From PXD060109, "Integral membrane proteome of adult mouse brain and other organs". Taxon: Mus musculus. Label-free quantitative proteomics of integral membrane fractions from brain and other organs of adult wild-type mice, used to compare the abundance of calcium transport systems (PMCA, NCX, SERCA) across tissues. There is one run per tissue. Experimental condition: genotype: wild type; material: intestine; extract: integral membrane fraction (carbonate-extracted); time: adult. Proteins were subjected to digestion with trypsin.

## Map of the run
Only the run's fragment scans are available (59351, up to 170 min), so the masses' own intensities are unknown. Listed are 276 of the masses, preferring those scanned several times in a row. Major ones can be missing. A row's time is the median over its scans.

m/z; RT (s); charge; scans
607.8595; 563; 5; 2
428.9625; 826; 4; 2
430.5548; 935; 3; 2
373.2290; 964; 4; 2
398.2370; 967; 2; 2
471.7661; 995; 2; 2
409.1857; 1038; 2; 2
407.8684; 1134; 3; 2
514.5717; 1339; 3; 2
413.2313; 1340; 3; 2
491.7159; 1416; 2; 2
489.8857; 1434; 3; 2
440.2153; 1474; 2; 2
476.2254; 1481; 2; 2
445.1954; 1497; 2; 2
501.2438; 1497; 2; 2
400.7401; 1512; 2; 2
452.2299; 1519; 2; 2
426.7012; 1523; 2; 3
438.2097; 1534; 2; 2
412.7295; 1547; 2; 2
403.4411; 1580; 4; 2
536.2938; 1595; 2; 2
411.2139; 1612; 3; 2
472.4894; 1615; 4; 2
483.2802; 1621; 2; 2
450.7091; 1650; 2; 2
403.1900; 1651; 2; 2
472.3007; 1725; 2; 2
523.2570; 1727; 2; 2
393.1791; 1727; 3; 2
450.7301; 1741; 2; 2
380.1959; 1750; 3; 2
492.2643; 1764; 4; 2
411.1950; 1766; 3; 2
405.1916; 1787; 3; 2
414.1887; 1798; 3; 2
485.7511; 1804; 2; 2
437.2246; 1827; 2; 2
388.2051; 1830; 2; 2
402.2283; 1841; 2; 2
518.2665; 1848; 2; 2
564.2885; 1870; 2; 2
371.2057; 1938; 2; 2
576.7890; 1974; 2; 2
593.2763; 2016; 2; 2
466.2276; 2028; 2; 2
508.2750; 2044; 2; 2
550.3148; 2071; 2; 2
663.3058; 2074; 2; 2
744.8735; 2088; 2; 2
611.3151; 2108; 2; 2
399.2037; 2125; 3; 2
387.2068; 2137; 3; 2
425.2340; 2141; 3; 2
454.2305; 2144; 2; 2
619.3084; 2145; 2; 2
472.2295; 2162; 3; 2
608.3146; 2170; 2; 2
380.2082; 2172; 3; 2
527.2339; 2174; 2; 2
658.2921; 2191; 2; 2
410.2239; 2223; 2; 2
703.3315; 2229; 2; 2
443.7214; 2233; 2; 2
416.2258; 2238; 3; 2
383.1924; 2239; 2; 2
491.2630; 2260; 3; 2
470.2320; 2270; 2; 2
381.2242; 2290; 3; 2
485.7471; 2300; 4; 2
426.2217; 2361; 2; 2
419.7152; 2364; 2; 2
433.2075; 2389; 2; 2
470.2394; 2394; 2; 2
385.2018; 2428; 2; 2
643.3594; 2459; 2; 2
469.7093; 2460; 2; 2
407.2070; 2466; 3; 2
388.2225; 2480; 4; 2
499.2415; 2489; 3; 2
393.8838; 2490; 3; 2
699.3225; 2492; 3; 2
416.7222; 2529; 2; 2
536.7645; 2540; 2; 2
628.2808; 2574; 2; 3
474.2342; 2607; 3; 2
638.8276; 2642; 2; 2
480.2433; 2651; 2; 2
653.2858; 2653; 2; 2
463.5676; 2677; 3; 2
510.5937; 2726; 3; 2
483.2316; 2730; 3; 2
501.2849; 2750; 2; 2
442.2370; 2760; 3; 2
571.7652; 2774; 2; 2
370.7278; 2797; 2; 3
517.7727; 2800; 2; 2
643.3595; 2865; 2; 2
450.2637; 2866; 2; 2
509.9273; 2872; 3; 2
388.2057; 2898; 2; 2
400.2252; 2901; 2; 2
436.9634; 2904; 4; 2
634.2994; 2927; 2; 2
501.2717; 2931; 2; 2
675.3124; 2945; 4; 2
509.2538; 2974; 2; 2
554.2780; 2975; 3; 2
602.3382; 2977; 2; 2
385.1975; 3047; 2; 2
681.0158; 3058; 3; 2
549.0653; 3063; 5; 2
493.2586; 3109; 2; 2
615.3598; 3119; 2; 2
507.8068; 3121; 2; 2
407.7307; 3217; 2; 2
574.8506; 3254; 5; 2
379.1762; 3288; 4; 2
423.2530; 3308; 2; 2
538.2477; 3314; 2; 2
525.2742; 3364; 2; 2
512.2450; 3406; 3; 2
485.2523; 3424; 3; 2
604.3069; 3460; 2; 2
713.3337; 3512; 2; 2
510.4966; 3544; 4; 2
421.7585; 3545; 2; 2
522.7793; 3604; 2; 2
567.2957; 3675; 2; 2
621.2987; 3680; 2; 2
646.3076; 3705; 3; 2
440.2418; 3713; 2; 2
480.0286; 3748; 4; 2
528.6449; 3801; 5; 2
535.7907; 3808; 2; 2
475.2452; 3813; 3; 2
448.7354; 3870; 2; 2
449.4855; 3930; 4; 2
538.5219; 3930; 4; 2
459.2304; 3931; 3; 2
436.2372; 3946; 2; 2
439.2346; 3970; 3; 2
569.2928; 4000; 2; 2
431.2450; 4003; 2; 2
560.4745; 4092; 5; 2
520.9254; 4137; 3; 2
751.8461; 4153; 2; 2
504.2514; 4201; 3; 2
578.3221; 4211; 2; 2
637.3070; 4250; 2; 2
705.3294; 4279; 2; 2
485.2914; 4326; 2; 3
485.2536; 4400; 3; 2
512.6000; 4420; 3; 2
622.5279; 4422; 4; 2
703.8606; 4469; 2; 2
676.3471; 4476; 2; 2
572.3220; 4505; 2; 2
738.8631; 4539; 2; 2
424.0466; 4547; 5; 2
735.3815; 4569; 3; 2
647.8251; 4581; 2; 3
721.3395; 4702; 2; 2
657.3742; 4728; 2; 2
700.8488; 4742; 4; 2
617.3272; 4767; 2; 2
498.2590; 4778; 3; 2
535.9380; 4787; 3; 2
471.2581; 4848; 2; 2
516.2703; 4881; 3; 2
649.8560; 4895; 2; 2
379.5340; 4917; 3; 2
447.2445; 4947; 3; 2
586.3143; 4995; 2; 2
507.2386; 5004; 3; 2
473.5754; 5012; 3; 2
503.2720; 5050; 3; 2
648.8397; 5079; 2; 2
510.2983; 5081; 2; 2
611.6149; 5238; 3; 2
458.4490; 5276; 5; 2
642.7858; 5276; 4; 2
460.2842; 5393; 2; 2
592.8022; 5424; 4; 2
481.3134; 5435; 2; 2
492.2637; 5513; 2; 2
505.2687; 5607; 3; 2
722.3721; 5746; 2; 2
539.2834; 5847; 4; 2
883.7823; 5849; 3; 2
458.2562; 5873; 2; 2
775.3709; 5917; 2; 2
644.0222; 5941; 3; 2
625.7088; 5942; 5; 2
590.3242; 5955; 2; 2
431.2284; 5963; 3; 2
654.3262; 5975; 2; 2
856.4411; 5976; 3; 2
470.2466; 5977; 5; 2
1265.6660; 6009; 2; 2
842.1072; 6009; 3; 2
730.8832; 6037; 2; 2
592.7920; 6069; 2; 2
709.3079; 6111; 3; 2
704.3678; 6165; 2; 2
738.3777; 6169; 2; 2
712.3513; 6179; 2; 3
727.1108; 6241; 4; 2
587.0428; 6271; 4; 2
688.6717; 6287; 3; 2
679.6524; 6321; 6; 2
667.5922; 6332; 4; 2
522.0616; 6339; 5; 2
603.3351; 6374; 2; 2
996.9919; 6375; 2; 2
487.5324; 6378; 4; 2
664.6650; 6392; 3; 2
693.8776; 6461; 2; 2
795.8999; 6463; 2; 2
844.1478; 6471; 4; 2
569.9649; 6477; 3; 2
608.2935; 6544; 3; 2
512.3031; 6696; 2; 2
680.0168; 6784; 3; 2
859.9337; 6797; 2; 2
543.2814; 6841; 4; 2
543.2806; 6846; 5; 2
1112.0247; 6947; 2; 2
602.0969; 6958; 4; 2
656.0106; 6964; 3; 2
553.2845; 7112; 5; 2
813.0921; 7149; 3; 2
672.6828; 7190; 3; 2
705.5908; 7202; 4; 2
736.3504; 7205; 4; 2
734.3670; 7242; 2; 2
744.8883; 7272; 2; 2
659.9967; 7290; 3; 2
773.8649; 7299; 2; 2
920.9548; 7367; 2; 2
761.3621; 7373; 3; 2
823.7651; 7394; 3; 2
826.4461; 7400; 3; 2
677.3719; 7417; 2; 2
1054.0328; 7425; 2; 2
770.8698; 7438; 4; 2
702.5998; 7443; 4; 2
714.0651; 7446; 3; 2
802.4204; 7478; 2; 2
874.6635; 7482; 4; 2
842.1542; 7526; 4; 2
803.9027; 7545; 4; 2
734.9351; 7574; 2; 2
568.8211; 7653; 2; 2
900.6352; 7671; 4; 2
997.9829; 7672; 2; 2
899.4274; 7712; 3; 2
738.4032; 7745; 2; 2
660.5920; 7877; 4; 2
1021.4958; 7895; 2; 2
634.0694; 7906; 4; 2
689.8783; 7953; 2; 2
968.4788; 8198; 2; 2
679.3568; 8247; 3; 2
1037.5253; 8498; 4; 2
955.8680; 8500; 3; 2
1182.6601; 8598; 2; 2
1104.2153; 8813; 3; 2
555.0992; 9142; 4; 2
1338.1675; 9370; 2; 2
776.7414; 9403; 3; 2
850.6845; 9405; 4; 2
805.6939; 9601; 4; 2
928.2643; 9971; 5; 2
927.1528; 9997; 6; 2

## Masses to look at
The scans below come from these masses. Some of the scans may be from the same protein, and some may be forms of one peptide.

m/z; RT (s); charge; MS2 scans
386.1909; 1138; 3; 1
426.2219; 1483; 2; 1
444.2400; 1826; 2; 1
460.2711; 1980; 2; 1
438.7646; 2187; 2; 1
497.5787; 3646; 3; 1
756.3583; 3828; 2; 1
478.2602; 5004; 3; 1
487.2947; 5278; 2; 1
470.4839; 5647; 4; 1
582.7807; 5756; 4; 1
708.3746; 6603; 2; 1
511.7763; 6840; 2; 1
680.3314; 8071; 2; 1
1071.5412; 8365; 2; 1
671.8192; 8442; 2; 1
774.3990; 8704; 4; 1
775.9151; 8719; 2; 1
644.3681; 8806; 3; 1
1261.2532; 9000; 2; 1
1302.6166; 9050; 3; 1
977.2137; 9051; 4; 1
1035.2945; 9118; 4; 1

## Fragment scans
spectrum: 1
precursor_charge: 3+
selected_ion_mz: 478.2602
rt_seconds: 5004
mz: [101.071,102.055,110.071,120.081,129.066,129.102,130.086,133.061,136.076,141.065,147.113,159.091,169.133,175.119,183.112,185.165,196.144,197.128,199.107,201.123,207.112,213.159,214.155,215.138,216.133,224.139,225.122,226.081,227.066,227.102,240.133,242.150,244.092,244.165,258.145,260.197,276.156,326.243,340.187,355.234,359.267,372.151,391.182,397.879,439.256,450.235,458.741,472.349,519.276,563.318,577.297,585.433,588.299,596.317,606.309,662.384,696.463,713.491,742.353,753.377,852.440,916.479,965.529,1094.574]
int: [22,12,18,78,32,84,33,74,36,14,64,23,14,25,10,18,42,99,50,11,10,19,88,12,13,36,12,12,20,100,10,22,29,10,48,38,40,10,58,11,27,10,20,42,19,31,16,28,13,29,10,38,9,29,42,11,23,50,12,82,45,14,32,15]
What it could be:
1. QLPEIVFSKDEK (0.99)
Peak identities: 101.071 a(1), 102.055 imm. E, 120.081 imm. F, 129.102 y(1)-18, 130.086 y(1)-17, 147.113 y(1), 214.155 a(2), 224.139 b(2)-18, 225.122 b(2)-17, 242.150 b(2), 258.145 y(2)-18, 276.156 y(2), 340.187 internal LPE, 391.182 y(3), 397.879 y(10)^3, 439.256 internal PEIV, 450.235 b(4)-18, 519.276 y(4), 563.318 b(5)-18, 588.299 y(5)-18, 596.317 y(10)^2, 606.309 y(5), 662.384 b(6)-18, 753.377 y(6), 852.440 y(7), 965.529 y(8), 1094.574 y(9)

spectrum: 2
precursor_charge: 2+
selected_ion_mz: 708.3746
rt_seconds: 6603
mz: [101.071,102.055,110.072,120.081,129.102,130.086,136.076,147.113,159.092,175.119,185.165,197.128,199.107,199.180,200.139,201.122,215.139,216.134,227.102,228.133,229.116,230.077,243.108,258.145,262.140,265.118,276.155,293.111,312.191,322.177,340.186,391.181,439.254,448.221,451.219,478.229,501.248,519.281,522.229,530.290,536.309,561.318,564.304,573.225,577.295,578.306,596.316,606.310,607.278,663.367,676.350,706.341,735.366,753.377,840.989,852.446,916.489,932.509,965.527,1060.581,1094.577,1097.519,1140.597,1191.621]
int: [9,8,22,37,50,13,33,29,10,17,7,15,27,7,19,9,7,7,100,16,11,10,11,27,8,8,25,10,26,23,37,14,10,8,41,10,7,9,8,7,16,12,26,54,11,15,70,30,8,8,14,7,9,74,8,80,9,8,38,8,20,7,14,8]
Compared with scan 1, this peptide measures about 17.02 Da lighter. The peaks in common include that scan's y(3), y(4), y(5), y(6), y(7), y(8), y(9) and y(10)^2.
What it could be:
1. [Gln->pyro-Glu]-QLPEIVFSKDEK (0.99)
Peak identities: 101.071 imm. Q, 102.055 imm. E, 120.081 imm. F, 129.102 y(1)-18, 130.086 y(1)-17, 147.113 y(1), 197.128 a(2), 199.107 internal PE-28, 216.134 internal SK, 227.102 internal PE, 258.145 y(2)-18, 276.155 y(2), 322.177 b(3), 340.186 internal LPE, 391.181 y(3), 439.254 internal PEIV, 451.219 b(4), 478.229 internal FSKD, 519.281 y(4), 536.309 a(5), 564.304 b(5), 596.316 y(10)^2, 606.310 y(5), 663.367 b(6), 735.366 y(6)-18, 753.377 y(6), 852.446 y(7), 965.527 y(8), 1094.577 y(9), 1140.597 b(10), 1191.621 y(10)

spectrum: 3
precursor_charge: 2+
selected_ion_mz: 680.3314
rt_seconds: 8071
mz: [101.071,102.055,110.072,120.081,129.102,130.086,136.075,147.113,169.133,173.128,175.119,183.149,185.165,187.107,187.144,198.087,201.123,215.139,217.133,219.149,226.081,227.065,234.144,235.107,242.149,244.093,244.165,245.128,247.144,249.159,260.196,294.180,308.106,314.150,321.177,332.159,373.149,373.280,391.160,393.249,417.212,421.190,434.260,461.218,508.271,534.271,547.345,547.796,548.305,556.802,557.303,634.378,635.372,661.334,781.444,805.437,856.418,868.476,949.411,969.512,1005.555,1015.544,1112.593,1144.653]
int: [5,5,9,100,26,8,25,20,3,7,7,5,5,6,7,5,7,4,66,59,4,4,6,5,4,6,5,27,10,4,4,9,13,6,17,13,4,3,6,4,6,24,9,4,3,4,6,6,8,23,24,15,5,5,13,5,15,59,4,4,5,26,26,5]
What it could be:
1. QDFLSNFDVFK (0.99)
Peak identities: 101.071 a(1), 120.081 imm. F, 129.102 y(1)-18, 130.086 y(1)-17, 147.113 y(1), 226.081 b(2)-18, 227.065 b(2)-17, 244.093 b(2), 294.180 y(2), 373.149 b(3)-18, 391.160 b(3), 393.249 y(3), 508.271 y(4), 856.418 y(7), 949.411 b(8)-18
Another precursor seems to contribute: FVPFSFSLLSSK (2+, m/z 679.87): 234.144 y(2), 247.144 b(2), 321.177 y(3), 434.260 y(4), 547.345 y(5), 634.378 y(6), 781.444 y(7), 868.476 y(8), 1015.544 y(9), 1112.593 y(10)

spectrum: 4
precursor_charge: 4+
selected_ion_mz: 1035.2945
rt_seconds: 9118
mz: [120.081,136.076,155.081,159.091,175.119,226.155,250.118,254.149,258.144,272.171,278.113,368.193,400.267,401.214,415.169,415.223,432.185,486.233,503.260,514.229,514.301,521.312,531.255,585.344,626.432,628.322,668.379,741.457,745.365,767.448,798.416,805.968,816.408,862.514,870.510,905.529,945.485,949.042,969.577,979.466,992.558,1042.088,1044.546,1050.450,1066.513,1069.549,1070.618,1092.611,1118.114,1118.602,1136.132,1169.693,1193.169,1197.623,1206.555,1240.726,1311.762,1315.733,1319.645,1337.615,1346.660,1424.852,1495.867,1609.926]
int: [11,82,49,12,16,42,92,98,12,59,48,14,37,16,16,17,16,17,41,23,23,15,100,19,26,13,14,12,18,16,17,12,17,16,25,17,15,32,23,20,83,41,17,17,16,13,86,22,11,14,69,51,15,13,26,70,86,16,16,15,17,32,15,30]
What it could be:
1. NYPGVPGLFVAC[Carbamidomethyl]AYSGTLSTVSSSINALAAVTVEDLIKPR (0.99)
Peak identities: 120.081 imm. F, 136.076 imm. Y, 155.081 internal PG, 175.119 y(1), 226.155 internal KP, 250.118 a(2), 254.149 internal PGV, 272.171 y(2), 278.113 b(2), 400.267 y(3), 415.169 b(4)-17, 432.185 b(4), 503.260 a(5), 514.229 b(5)-17, 514.301 internal PGLFV, 521.312 internal PGVPGL, 531.255 b(5), 585.344 y(10)^2, 626.432 y(5), 741.457 y(6), 798.416 b(8), 870.510 y(7), 905.529 y(17)^2, 945.485 b(9), 949.042 y(18)^2, 969.577 y(8), 992.558 y(19)^2, 1042.088 y(20)^2, 1044.546 b(10), 1070.618 y(9), 1092.611 y(21)^2, 1136.132 y(22)^2, 1169.693 y(10), 1240.726 y(11), 1311.762 y(12), 1346.660 b(13), 1424.852 y(13), 1495.867 y(14), 1609.926 y(15)

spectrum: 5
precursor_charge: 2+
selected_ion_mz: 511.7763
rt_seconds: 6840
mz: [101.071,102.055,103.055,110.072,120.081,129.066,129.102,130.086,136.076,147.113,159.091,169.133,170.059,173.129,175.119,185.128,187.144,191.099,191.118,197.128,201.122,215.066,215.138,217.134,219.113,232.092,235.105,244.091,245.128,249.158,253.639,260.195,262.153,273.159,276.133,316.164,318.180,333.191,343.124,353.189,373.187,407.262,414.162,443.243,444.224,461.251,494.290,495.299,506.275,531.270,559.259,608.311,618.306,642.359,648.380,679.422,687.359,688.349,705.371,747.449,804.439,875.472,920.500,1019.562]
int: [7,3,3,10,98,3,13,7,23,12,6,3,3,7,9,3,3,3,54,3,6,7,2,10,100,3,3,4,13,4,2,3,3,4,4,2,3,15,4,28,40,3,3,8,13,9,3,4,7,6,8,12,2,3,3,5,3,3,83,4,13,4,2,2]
What it could be:
1. FAVPFQWK (0.99)
Peak identities: 101.071 imm. Q, 120.081 imm. F, 129.102 y(1)-18, 130.086 y(1)-17, 147.113 y(1), 159.091 imm. W, 169.133 internal VP-28, 191.118 a(2), 197.128 internal VP, 217.134 internal PF-28, 219.113 b(2), 245.128 internal PF, 276.133 internal FQ, 316.164 y(2)-17, 318.180 b(3), 333.191 y(2), 353.189 y(5)^2, 373.187 internal PFQ, 443.243 y(3)-18, 444.224 y(3)-17, 461.251 y(3), 608.311 y(4), 688.349 y(5)-17, 705.371 y(5), 804.439 y(6), 875.472 y(7)

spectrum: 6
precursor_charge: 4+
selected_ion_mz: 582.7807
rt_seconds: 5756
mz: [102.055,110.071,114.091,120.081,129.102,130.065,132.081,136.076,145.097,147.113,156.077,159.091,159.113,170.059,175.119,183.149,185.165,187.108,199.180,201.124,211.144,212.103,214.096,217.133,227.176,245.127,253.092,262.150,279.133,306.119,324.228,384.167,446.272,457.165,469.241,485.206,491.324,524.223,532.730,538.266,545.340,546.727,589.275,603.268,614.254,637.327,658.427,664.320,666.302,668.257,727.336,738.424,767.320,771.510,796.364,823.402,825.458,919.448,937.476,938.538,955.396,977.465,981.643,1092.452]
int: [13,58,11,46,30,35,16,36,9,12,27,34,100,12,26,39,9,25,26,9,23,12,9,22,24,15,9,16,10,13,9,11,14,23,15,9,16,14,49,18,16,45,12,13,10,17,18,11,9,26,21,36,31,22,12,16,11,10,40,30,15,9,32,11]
What it could be:
1. SVPFADGHTDNHLPLLENNTH (0.90)
Peak identities: 102.055 imm. E, 110.071 imm. H, 120.081 imm. F, 156.077 y(1), 159.113 a(2), 187.108 b(2), 324.228 internal LPL, 469.241 y(8)^2, 485.206 y(4), 614.254 y(5), 727.336 y(6), 823.402 y(7)-17, 937.476 y(8)

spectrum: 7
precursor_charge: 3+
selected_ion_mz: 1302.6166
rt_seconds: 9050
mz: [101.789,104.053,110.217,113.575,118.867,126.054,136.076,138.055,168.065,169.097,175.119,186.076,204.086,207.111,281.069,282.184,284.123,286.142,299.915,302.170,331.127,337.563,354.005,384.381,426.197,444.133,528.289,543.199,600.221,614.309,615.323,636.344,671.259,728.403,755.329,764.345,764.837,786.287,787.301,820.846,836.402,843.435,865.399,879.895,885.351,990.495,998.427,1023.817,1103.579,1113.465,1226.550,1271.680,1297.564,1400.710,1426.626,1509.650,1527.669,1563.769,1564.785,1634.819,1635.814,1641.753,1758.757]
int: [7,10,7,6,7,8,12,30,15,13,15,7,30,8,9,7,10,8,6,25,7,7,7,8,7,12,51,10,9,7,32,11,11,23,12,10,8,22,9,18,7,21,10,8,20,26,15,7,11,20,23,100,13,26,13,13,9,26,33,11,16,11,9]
What it could be:
1. C[Pyro-carbamidomethyl]HYVGADVLDLAETMVASADGLAYEPALFDLSPQQR (0.75)
Peak identities: 104.053 imm. M, 136.076 imm. Y, 169.097 internal PA, 175.119 y(1), 281.069 b(2), 331.127 internal SADG, 444.133 b(3), 528.289 y(4), 543.199 b(4), 600.221 b(5), 615.323 y(5), 636.344 y(11)^2, 671.259 b(6), 728.403 y(6), 755.329 b(14)-18^2, 764.345 b(14)^2, 786.287 b(7), 820.846 b(15)-18^2, 843.435 y(7), 885.351 b(8), 990.495 y(8), 998.427 b(9), 1103.579 y(9), 1113.465 b(10), 1226.550 b(11), 1271.680 y(11), 1297.564 b(12), 1400.710 y(12), 1426.626 b(13), 1509.650 b(14)-18, 1527.669 b(14), 1563.769 y(13), 1564.785 y(13) M+1, 1634.819 y(14), 1635.814 y(14) M+1

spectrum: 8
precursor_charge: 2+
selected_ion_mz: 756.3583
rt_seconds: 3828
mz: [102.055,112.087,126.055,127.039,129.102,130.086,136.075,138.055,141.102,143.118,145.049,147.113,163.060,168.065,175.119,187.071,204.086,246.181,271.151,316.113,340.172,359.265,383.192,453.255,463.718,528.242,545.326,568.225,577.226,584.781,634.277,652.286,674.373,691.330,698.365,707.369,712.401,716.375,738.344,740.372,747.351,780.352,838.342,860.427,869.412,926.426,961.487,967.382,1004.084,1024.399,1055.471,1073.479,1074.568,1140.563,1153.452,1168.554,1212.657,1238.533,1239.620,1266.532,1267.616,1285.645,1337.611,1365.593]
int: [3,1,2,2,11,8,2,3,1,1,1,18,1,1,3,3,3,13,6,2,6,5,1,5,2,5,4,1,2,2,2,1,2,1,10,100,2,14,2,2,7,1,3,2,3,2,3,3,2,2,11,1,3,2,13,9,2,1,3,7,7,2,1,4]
What it could be: none found

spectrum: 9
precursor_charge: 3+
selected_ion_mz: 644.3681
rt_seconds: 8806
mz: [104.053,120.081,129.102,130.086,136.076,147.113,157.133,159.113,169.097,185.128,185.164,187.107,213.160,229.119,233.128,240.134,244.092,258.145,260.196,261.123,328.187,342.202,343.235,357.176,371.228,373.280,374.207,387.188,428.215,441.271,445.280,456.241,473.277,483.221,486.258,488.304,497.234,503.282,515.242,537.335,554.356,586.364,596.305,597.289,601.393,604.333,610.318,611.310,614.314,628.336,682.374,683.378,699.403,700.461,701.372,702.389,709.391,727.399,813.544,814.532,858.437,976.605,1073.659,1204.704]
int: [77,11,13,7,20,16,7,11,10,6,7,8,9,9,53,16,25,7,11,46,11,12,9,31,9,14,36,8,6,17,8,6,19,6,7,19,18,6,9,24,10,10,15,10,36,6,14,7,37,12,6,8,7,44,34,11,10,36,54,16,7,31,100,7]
What it could be:
1. VSAIDQLMPYLVLDILK (0.99)
Peak identities: 104.053 imm. M, 129.102 y(1)-18, 130.086 y(1)-17, 136.076 imm. Y, 147.113 y(1), 157.133 internal AI-28, 159.113 a(2), 169.097 b(2)-18, 185.128 internal AI, 185.164 internal LV-28, 187.107 b(2), 213.160 internal LV, 229.119 internal ID, 233.128 internal PY-28, 240.134 b(3)-18, 244.092 internal DQ, 258.145 b(3), 260.196 y(2), 261.123 internal PY, 328.187 internal VLD, 342.202 internal LDI, 343.235 a(4), 357.176 internal IDQ, 371.228 b(4), 373.280 y(3), 374.207 internal PYL, 387.188 internal SAID, 428.215 internal AIDQ, 441.271 internal LVLD, 473.277 internal PYLV, 486.258 b(5), 488.304 y(4), 537.335 y(9)^2, 596.305 b(6)-18, 597.289 b(6)-17, 601.393 y(5), 614.314 b(6), 699.403 a(7), 700.461 y(6), 709.391 b(7)-18, 727.399 b(7), 813.544 y(7), 858.437 b(8), 976.605 y(8), 1073.659 y(9), 1204.704 y(10)

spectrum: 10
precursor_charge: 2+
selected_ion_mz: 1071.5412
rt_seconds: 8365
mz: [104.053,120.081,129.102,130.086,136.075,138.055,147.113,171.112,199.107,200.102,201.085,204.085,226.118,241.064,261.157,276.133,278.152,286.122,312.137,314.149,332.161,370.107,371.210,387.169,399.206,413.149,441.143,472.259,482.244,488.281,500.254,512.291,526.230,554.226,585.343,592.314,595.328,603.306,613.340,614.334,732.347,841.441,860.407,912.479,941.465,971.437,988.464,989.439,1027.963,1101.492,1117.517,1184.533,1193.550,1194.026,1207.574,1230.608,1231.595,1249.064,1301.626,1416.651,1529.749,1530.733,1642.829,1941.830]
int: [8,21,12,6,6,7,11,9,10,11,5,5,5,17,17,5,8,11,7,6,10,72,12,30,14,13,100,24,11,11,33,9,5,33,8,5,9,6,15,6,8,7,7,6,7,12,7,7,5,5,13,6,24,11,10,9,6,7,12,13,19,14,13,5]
What it could be:
1. TPMGIILDALEQQEDNINK (0.99)
Peak identities: 104.053 imm. M, 129.102 y(1)-18, 130.086 y(1)-17, 147.113 y(1), 171.112 a(2), 199.107 b(2), 261.157 y(2), 286.122 internal PMG, 312.137 b(3)-18, 387.169 b(4), 399.206 internal PMGI, 472.259 a(5), 482.244 b(5)-18, 488.281 y(4), 500.254 b(5), 512.291 internal PMGII, 585.343 a(6), 595.328 b(6)-18, 603.306 y(5), 613.340 b(6), 732.347 y(6), 841.441 b(8), 860.407 y(7), 912.479 b(9), 971.437 y(8)-17, 988.464 y(8), 1117.517 y(9), 1230.608 y(10), 1301.626 y(11), 1416.651 y(12), 1529.749 y(13), 1642.829 y(14)

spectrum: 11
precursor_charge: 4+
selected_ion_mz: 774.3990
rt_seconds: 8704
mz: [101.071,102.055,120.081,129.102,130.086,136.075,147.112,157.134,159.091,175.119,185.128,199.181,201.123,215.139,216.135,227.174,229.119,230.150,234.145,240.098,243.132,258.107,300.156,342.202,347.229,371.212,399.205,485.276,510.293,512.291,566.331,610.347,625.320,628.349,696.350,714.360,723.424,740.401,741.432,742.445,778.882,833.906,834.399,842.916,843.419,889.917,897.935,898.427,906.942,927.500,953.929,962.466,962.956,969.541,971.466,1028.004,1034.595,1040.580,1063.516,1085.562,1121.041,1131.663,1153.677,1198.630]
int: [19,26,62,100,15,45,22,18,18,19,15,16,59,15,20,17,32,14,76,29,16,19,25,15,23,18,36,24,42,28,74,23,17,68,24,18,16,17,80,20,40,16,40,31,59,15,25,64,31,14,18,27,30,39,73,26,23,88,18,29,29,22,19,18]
What it could be:
1. KTPMGIILDALEQQEDNINKFADYISK (0.99)
Peak identities: 101.071 imm. Q, 102.055 imm. E, 120.081 imm. F, 129.102 y(1)-18, 130.086 y(1)-17, 136.075 imm. Y, 147.112 y(1), 157.134 internal AL-28, 185.128 internal AL, 199.181 internal II-28, 201.123 internal IS, 215.139 internal LE-28, 216.135 y(2)-18, 227.174 internal II, 229.119 internal LD, 230.150 b(2), 234.145 y(2), 240.098 internal EQ-18, 243.132 internal LE, 258.107 internal EQ, 300.156 internal LDA, 342.202 internal ILD, 347.229 y(3), 399.205 internal PMGI, 485.276 b(9)^2, 510.293 y(4), 512.291 internal PMGII, 610.347 b(6)-18, 625.320 y(5), 628.349 b(6), 696.350 y(6), 714.360 y(12)^2, 723.424 b(7)-18, 741.432 b(7), 778.882 y(13)^2, 833.906 y(14)-18^2, 834.399 y(14)-17^2, 842.916 y(14)^2, 843.419 y(7), 897.935 y(15)-18^2, 898.427 y(15)-17^2, 906.942 y(15)^2, 962.466 y(16)-18^2, 962.956 y(16)-17^2, 969.541 b(9), 971.466 y(16)^2, 1028.004 y(17)^2, 1040.580 b(10), 1063.516 y(18)^2, 1085.562 y(9), 1121.041 y(19)^2, 1153.677 b(11), 1198.630 y(10)

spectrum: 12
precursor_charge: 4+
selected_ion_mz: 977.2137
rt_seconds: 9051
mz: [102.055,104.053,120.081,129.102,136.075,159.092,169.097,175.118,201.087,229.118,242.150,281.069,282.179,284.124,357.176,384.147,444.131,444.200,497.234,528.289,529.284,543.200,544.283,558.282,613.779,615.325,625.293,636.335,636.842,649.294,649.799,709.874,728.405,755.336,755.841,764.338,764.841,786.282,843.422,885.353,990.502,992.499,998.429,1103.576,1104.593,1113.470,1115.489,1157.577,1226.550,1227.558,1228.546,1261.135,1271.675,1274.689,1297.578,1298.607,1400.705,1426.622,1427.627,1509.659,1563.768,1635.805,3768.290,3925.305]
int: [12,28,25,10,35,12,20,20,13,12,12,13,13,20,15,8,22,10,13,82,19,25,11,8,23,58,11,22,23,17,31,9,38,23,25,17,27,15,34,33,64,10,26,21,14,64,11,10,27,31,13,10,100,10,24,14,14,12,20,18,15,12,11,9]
What it could be:
1. C[Pyro-carbamidomethyl]HYVGADVLDLAETMVASADGLAYEPALFDLSPQQR (0.75)
Peak identities: 102.055 imm. E, 104.053 imm. M, 120.081 imm. F, 136.075 imm. Y, 169.097 internal PA, 175.118 y(1), 201.087 internal AE, 229.118 internal LD, 242.150 internal GLA, 281.069 b(2), 282.179 internal PAL, 357.176 internal ADGL, 444.131 b(3), 528.289 y(4), 543.200 b(4), 613.779 b(11)^2, 615.325 y(5), 636.335 y(11)^2, 636.842 y(11)^2 M+1, 649.294 b(12)^2, 728.405 y(6), 755.336 b(14)-18^2, 755.841 b(14)-18^2 M+1, 764.338 b(14)^2, 764.841 b(14)^2 M+1, 786.282 b(7), 843.422 y(7), 885.353 b(8), 990.502 y(8), 998.429 b(9), 1103.576 y(9), 1113.470 b(10), 1157.577 y(10)-17, 1226.550 b(11), 1227.558 b(11) M+1, 1271.675 y(11), 1297.578 b(12), 1400.705 y(12), 1426.622 b(13), 1427.627 b(13) M+1, 1509.659 b(14)-18, 1563.768 y(13)

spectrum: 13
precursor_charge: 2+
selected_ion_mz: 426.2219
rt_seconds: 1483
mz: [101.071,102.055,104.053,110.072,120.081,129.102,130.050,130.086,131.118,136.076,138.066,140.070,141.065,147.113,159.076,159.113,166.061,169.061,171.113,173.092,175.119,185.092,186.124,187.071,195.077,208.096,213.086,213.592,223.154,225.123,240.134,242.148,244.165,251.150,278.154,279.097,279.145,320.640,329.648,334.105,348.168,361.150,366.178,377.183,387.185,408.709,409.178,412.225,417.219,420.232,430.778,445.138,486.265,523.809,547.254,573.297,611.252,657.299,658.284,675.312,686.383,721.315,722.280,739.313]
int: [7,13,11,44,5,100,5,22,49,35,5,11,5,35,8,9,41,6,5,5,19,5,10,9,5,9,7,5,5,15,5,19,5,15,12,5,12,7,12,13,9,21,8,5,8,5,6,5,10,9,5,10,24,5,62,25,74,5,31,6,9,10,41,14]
What it could be:
1. [Formyl]-HLSPGGQK (0.85)
Peak identities: 101.071 imm. Q, 110.072 imm. H, 129.102 y(1)-18, 130.086 y(1)-17, 138.066 a(1), 147.113 y(1), 166.061 b(1), 251.150 a(2), 279.145 b(2), 348.168 b(3)-18, 366.178 b(3), 417.219 p-18^2, 486.265 y(5), 573.297 y(6), 686.383 y(7)

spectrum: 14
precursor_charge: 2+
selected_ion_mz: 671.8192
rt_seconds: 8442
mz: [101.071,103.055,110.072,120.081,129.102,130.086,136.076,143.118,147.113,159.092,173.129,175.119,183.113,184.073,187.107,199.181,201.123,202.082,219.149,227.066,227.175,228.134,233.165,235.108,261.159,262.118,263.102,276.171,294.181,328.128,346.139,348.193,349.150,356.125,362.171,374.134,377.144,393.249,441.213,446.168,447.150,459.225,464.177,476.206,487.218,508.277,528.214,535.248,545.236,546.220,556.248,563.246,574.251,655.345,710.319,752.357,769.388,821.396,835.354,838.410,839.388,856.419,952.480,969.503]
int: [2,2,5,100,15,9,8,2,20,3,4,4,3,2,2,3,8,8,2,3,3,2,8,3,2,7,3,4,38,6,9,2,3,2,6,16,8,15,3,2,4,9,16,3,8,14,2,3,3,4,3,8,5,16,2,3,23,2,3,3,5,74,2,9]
Relative to scan 3, this peptide measures about 17.02 Da lighter. The peaks in common include that scan's y(1), y(2), y(3), y(4) and y(7). Shifted by that mass: scan 3's b(2) to 227.066, b(3) to 374.134.
What it could be:
1. [Gln->pyro-Glu]-QDFLSNFDVFK (0.99)
Peak identities: 101.071 imm. Q, 120.081 imm. F, 129.102 y(1)-18, 130.086 y(1)-17, 147.113 y(1), 173.129 internal LS-28, 183.113 internal LS-18, 184.073 internal SN-18, 201.123 internal LS, 202.082 internal SN, 227.066 b(2), 233.165 internal FL-28, 235.108 internal DF-28, 261.159 internal FL, 262.118 internal NF, 263.102 internal DF, 276.171 y(2)-18, 294.181 y(2), 346.139 a(3), 348.193 internal FLS, 349.150 internal SNF, 356.125 b(3)-18, 362.171 internal FDV, 374.134 b(3), 377.144 internal NFD, 393.249 y(3), 459.225 a(4), 464.177 internal SNFD, 487.218 b(4), 508.277 y(4), 574.251 b(5), 655.345 y(5), 752.357 y(6)-17, 769.388 y(6), 835.354 b(7), 838.410 y(7)-18, 839.388 y(7)-17, 856.419 y(7), 952.480 y(8)-17, 969.503 y(8)

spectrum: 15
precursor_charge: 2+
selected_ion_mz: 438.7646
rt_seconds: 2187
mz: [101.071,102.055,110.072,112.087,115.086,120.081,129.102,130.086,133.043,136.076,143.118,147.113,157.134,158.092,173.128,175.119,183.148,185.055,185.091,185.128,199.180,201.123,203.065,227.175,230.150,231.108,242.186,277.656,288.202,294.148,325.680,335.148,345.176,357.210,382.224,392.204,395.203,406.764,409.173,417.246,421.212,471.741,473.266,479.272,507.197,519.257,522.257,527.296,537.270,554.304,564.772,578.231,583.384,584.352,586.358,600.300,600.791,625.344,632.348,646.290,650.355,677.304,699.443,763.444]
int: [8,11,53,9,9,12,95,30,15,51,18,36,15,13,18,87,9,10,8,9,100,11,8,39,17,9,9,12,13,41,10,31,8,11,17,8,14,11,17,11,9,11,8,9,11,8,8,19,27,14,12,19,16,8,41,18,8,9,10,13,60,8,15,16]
What it could be:
1. LLLKDM[Oxidation]K (0.99)
Peak identities: 129.102 y(1)-18, 130.086 y(1)-17, 147.113 y(1), 199.180 a(2), 227.175 b(2), 230.150 y(2)-64, 294.148 y(2), 325.680 y(5)^2, 345.176 y(3)-64, 357.210 internal LKD, 382.224 y(6)^2, 406.764 p-64^2, 409.173 y(3), 519.257 y(4)-18, 537.270 y(4), 583.384 b(5), 586.358 y(5)-64, 632.348 y(5)-18, 650.355 y(5), 699.443 y(6)-64, 763.444 y(6)

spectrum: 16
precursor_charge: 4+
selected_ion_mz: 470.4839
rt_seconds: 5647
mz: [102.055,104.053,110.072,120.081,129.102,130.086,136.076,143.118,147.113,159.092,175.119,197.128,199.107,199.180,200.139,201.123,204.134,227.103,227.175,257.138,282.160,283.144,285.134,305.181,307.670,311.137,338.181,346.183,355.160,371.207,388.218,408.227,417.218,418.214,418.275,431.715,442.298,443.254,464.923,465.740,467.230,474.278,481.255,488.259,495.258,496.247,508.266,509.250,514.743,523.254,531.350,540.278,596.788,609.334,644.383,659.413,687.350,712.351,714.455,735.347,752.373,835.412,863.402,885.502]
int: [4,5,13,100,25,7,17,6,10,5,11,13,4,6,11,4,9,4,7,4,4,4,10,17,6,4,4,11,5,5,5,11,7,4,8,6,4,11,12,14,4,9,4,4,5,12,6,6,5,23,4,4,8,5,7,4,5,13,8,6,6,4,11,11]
What it could be:
1. TKYFFFDDGNGLKGNR (0.99)
Peak identities: 120.081 imm. F, 136.076 imm. Y, 175.119 y(1), 283.144 internal YF-28, 311.137 internal YF, 346.183 y(3), 371.207 y(7)-17^2, 408.227 y(8)^2, 465.740 y(9)^2, 474.278 y(4), 514.743 y(10)-17^2, 523.254 y(10)^2, 540.278 b(4), 596.788 y(11)^2, 644.383 y(6), 687.350 b(5), 735.347 y(13)-17^2
Another precursor seems to contribute: QLFHPEQLITGK (3+, m/z 470.93): 147.113 y(1), 204.134 y(2), 305.181 y(3), 531.350 y(5), 752.373 b(6), 885.502 y(8)

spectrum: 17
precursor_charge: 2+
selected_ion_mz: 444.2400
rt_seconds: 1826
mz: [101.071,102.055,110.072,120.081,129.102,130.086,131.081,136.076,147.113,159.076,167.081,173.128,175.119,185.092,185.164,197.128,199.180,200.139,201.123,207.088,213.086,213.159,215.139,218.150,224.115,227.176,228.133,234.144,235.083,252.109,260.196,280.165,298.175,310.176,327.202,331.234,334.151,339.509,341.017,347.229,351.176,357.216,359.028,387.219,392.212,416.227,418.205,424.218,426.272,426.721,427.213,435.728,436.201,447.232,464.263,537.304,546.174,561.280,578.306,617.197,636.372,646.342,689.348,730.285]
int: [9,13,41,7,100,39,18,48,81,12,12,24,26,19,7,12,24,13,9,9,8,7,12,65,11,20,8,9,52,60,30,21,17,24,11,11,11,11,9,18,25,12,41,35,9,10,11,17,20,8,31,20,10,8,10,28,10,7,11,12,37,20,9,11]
What it could be:
1. NHVLNYK (0.99)
Peak identities: 110.072 imm. H, 129.102 y(1)-18, 130.086 y(1)-17, 136.076 imm. Y, 147.113 y(1), 185.164 internal VL-28, 200.139 internal LN-28, 213.159 internal VL, 224.115 a(2), 228.133 internal LN, 235.083 b(2)-17, 252.109 b(2), 310.176 y(2), 327.202 internal VLN, 334.151 b(3)-17, 351.176 b(3), 387.219 y(6)^2, 424.218 y(3), 435.728 p-17^2, 447.232 b(4)-17, 464.263 b(4), 537.304 y(4), 561.280 b(5)-17, 578.306 b(5), 636.372 y(5)

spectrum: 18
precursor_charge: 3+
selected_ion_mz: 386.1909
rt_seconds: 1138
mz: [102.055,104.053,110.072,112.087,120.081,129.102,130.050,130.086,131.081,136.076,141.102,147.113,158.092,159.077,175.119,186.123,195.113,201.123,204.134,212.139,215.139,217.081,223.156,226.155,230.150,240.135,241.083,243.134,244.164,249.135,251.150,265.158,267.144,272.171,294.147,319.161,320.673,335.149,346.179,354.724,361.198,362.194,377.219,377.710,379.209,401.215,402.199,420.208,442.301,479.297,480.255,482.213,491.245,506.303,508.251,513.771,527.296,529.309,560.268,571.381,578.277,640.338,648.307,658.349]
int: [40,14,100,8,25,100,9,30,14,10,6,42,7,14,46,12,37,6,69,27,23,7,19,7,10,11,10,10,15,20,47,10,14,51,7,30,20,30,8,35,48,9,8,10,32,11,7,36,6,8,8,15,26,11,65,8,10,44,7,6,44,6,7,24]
What it could be:
1. HLQEASATDGK (0.99)
Peak identities: 102.055 imm. E, 110.072 imm. H, 129.102 y(1)-18, 130.086 y(1)-17, 131.081 internal AS-28, 147.113 y(1), 159.077 internal AS, 186.123 y(2)-18, 204.134 y(2), 217.081 internal TD, 223.156 a(2), 251.150 b(2), 319.161 y(3), 361.198 b(3)-18, 379.209 b(3), 402.199 y(4)-18, 420.208 y(4), 480.255 a(4), 491.245 y(5), 508.251 b(4), 560.268 y(6)-18, 578.277 y(6), 648.307 b(6)-18

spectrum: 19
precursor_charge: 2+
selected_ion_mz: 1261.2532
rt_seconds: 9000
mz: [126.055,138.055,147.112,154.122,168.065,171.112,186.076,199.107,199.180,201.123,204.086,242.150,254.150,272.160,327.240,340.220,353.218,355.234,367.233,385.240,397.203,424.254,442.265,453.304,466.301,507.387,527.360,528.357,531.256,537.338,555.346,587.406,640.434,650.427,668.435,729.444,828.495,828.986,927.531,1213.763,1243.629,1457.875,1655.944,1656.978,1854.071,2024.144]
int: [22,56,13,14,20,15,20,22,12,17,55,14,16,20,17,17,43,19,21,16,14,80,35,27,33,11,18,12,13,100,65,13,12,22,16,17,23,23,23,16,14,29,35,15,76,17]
What it could be:
1. ALSLLGLPTPTPFTNAVQLLLTLK (0.90)
Peak identities: 147.112 y(1), 171.112 internal LG, 199.107 internal PT, 201.123 internal LS, 242.150 internal QL, 254.150 b(3)-18, 272.160 b(3), 355.234 internal QLL, 367.233 b(4)-18, 385.240 b(4), 531.256 internal PFTNA, 537.338 b(6)-18, 555.346 b(6), 587.406 y(5), 640.434 a(7), 650.427 b(7)-18, 668.435 b(7), 729.444 y(13)^2, 828.495 y(15)^2, 927.531 y(17)^2, 1213.763 y(11), 1457.875 y(13), 1655.944 y(15), 1854.071 y(17), 2024.144 y(19)

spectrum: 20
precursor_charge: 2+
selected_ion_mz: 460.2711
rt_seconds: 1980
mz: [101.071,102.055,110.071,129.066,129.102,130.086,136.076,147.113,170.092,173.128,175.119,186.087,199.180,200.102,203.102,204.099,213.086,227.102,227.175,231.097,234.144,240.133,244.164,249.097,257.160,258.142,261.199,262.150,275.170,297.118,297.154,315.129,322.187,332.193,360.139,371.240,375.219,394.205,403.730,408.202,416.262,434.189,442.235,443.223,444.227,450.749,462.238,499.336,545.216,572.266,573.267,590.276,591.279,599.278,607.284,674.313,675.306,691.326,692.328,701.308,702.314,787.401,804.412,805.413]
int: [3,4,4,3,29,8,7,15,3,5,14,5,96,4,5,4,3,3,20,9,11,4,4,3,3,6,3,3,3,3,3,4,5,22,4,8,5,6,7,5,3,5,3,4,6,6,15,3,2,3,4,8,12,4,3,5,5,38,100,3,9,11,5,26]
What it could be:
1. LGSYKPVR (0.90)
Peak identities: 136.076 imm. Y, 175.119 y(1), 240.133 b(3)-18, 257.160 y(2)-17, 258.142 b(3), 371.240 y(3), 375.219 y(6)^2, 403.730 y(7)^2, 499.336 y(4)

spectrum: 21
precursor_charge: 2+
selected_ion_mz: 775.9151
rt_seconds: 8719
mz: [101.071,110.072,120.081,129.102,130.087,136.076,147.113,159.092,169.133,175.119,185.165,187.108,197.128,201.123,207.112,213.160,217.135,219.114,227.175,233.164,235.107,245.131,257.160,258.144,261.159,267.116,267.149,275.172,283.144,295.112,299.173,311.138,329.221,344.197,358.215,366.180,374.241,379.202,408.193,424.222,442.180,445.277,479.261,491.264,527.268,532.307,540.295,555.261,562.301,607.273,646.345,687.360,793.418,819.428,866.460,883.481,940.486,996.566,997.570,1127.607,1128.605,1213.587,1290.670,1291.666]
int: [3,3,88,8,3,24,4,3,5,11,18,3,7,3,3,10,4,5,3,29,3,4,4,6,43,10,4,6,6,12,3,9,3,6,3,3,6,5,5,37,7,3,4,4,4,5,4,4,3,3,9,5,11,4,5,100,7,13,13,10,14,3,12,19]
What it could be:
1. LFYMIPVFFAFR (0.99)
Peak identities: 120.081 imm. F, 136.076 imm. Y, 169.133 internal PV-28, 175.119 y(1), 197.128 internal PV, 217.135 internal MI-28, 219.114 internal FA, 233.164 a(2), 245.131 internal MI, 261.159 b(2), 267.116 internal YM-28, 283.144 internal FY-28, 295.112 internal YM, 311.138 internal FY, 344.197 internal PVF, 366.180 internal FFA, 408.193 internal YMI, 424.222 b(3), 442.180 internal FYM, 491.264 internal PVFF, 527.268 a(4), 540.295 y(4), 555.261 b(4), 562.301 internal PVFFA, 687.360 y(5), 866.460 y(7)-17, 883.481 y(7), 996.566 y(8), 997.570 y(8) M+1, 1127.607 y(9), 1290.670 y(10)
Another precursor seems to contribute: VIFSGSLDFFSDAFFNSAVQK (3+, m/z 776.05): 147.113 y(1), 213.160 b(2), 275.172 y(2), 374.241 y(3), 445.277 y(4), 532.307 y(5), 793.418 y(7), 819.428 b(8), 940.486 y(8), 1213.587 y(11)

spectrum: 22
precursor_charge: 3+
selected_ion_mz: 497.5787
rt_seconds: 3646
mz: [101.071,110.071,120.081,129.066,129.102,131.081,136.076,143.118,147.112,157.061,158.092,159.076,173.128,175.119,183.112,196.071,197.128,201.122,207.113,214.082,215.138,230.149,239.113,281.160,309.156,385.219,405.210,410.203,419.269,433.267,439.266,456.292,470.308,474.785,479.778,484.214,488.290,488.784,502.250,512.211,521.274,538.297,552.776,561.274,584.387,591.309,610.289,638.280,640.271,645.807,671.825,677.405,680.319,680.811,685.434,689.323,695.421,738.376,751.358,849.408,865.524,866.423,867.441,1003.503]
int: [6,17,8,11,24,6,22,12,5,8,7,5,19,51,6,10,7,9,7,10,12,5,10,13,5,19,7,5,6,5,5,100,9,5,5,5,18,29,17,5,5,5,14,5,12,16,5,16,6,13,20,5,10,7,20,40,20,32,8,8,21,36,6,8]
What it could be:
1. ISADTHQFSVTER (0.99)
Peak identities: 101.071 imm. Q, 110.071 imm. H, 120.081 imm. F, 158.092 y(1)-17, 173.128 a(2), 175.119 y(1), 183.112 b(2)-18, 201.122 b(2), 405.210 y(3), 502.250 y(8)^2, 552.776 y(9)^2, 591.309 y(5), 610.289 y(10)^2, 645.807 y(11)^2, 680.319 y(12)-18^2, 680.811 y(12)-17^2, 689.323 y(12)^2, 738.376 y(6), 849.408 y(7)-17, 1003.503 y(8)

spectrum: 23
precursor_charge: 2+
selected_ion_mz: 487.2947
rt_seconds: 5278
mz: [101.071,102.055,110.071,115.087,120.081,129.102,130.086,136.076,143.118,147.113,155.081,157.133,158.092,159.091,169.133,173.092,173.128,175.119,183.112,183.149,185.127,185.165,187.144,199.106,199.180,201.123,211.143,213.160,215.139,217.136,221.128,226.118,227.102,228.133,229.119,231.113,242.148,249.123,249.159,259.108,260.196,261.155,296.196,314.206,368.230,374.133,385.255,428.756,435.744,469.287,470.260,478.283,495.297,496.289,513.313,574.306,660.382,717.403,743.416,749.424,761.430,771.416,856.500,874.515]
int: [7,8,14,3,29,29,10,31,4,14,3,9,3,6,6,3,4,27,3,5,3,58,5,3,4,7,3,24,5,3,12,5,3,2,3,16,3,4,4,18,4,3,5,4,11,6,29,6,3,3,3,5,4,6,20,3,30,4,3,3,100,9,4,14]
What it could be:
1. VLTFQPLR (0.99)
Peak identities: 101.071 imm. Q, 120.081 imm. F, 158.092 y(1)-17, 175.119 y(1), 183.149 internal PL-28, 185.165 a(2), 187.144 internal LT-28, 211.143 internal PL, 213.160 b(2), 215.139 internal LT, 221.128 internal TF-28, 226.118 internal QP, 231.113 internal TF-18, 249.123 internal TF, 296.196 b(3)-18, 314.206 b(3), 368.230 y(3)-17, 385.255 y(3), 428.756 y(7)-18^2, 496.289 y(4)-17, 513.313 y(4), 660.382 y(5), 743.416 y(6)-18, 761.430 y(6), 856.500 y(7)-18, 874.515 y(7)

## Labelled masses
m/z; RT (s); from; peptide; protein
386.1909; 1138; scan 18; HLQEASATDGK; Gpr107
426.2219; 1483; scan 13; [Formyl]-HLSPGGQK; Mboat7
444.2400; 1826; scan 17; NHVLNYK; Slc5a8
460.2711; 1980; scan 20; LGSYKPVR; Ergic2
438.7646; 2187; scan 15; LLLKDM[Oxidation]K; Spcs3
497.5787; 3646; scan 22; ISADTHQFSVTER; Ergic2
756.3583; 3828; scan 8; unassigned; -
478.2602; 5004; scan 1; QLPEIVFSKDEK; Gpr107
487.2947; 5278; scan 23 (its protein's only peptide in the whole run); VLTFQPLR; Il22ra1 (rests on one peptide)
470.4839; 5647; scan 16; TKYFFFDDGNGLKGNR; Spcs3
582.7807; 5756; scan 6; SVPFADGHTDNHLPLLENNTH; Ergic2
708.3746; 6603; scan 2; [Gln->pyro-Glu]-QLPEIVFSKDEK; Gpr107
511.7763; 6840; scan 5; FAVPFQWK; Gpr107
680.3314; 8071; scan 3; QDFLSNFDVFK; Slc5a8
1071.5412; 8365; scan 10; TPMGIILDALEQQEDNINK; Arl6ip5
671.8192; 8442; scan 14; [Gln->pyro-Glu]-QDFLSNFDVFK; Slc5a8
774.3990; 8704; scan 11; KTPMGIILDALEQQEDNINKFADYISK; Arl6ip5
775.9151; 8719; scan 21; LFYMIPVFFAFR; Mboat7
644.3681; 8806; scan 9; VSAIDQLMPYLVLDILK; Slc5a8
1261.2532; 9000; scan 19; ALSLLGLPTPTPFTNAVQLLLTLK; Mboat7
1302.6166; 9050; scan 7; C[Pyro-carbamidomethyl]HYVGADVLDLAETMVASADGLAYEPALFDLSPQQR (uncertain); Ergic2, if the peptide is right
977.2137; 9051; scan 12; C[Pyro-carbamidomethyl]HYVGADVLDLAETMVASADGLAYEPALFDLSPQQR (uncertain); Ergic2, if the peptide is right
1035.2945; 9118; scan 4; NYPGVPGLFVAC[Carbamidomethyl]AYSGTLSTVSSSINALAAVTVEDLIKPR; Slc5a8

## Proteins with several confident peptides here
- Scans 1, 2, 5 and 18: 3 peptides of Protein GPR107 (Gpr107, Q8BUV8). These scans cover residues 139-150, 424-434 and 468-475 of its 551 residues.
- Scans 3, 4, 9, 14 and 17: 4 peptides of Sodium-coupled monocarboxylate transporter 1 (Slc5a8, Q8BYF6). These scans cover residues 316-372, 559-569 and 572-578 of its 611 residues.
- Scans 6, 20 and 22: 3 peptides of Endoplasmic reticulum-Golgi intermediate compartment protein 2 (Ergic2, Q9CR89). These scans cover residues 263-275 and 349-377 of its 377 residues. Scans 7 and 12 may belong here too.
- Scans 10 and 11: 2 peptides of PRA1 family protein 3 (Arl6ip5, Q8R5J9). These scans cover residues 159-185 of its 188 residues.
- Scans 13, 19 and 21: 3 peptides of Membrane-bound acylglycerophosphatidylinositol O-acyltransferase MBOAT7 (Mboat7, Q8CHK3). These scans cover residues 88-111, 231-242 and 386-393 of its 473 residues.
- Scans 15 and 16: 2 peptides of Signal peptidase complex subunit 3 (Spcs3, Q6ZWQ7). These scans cover residues 118-140 of its 180 residues.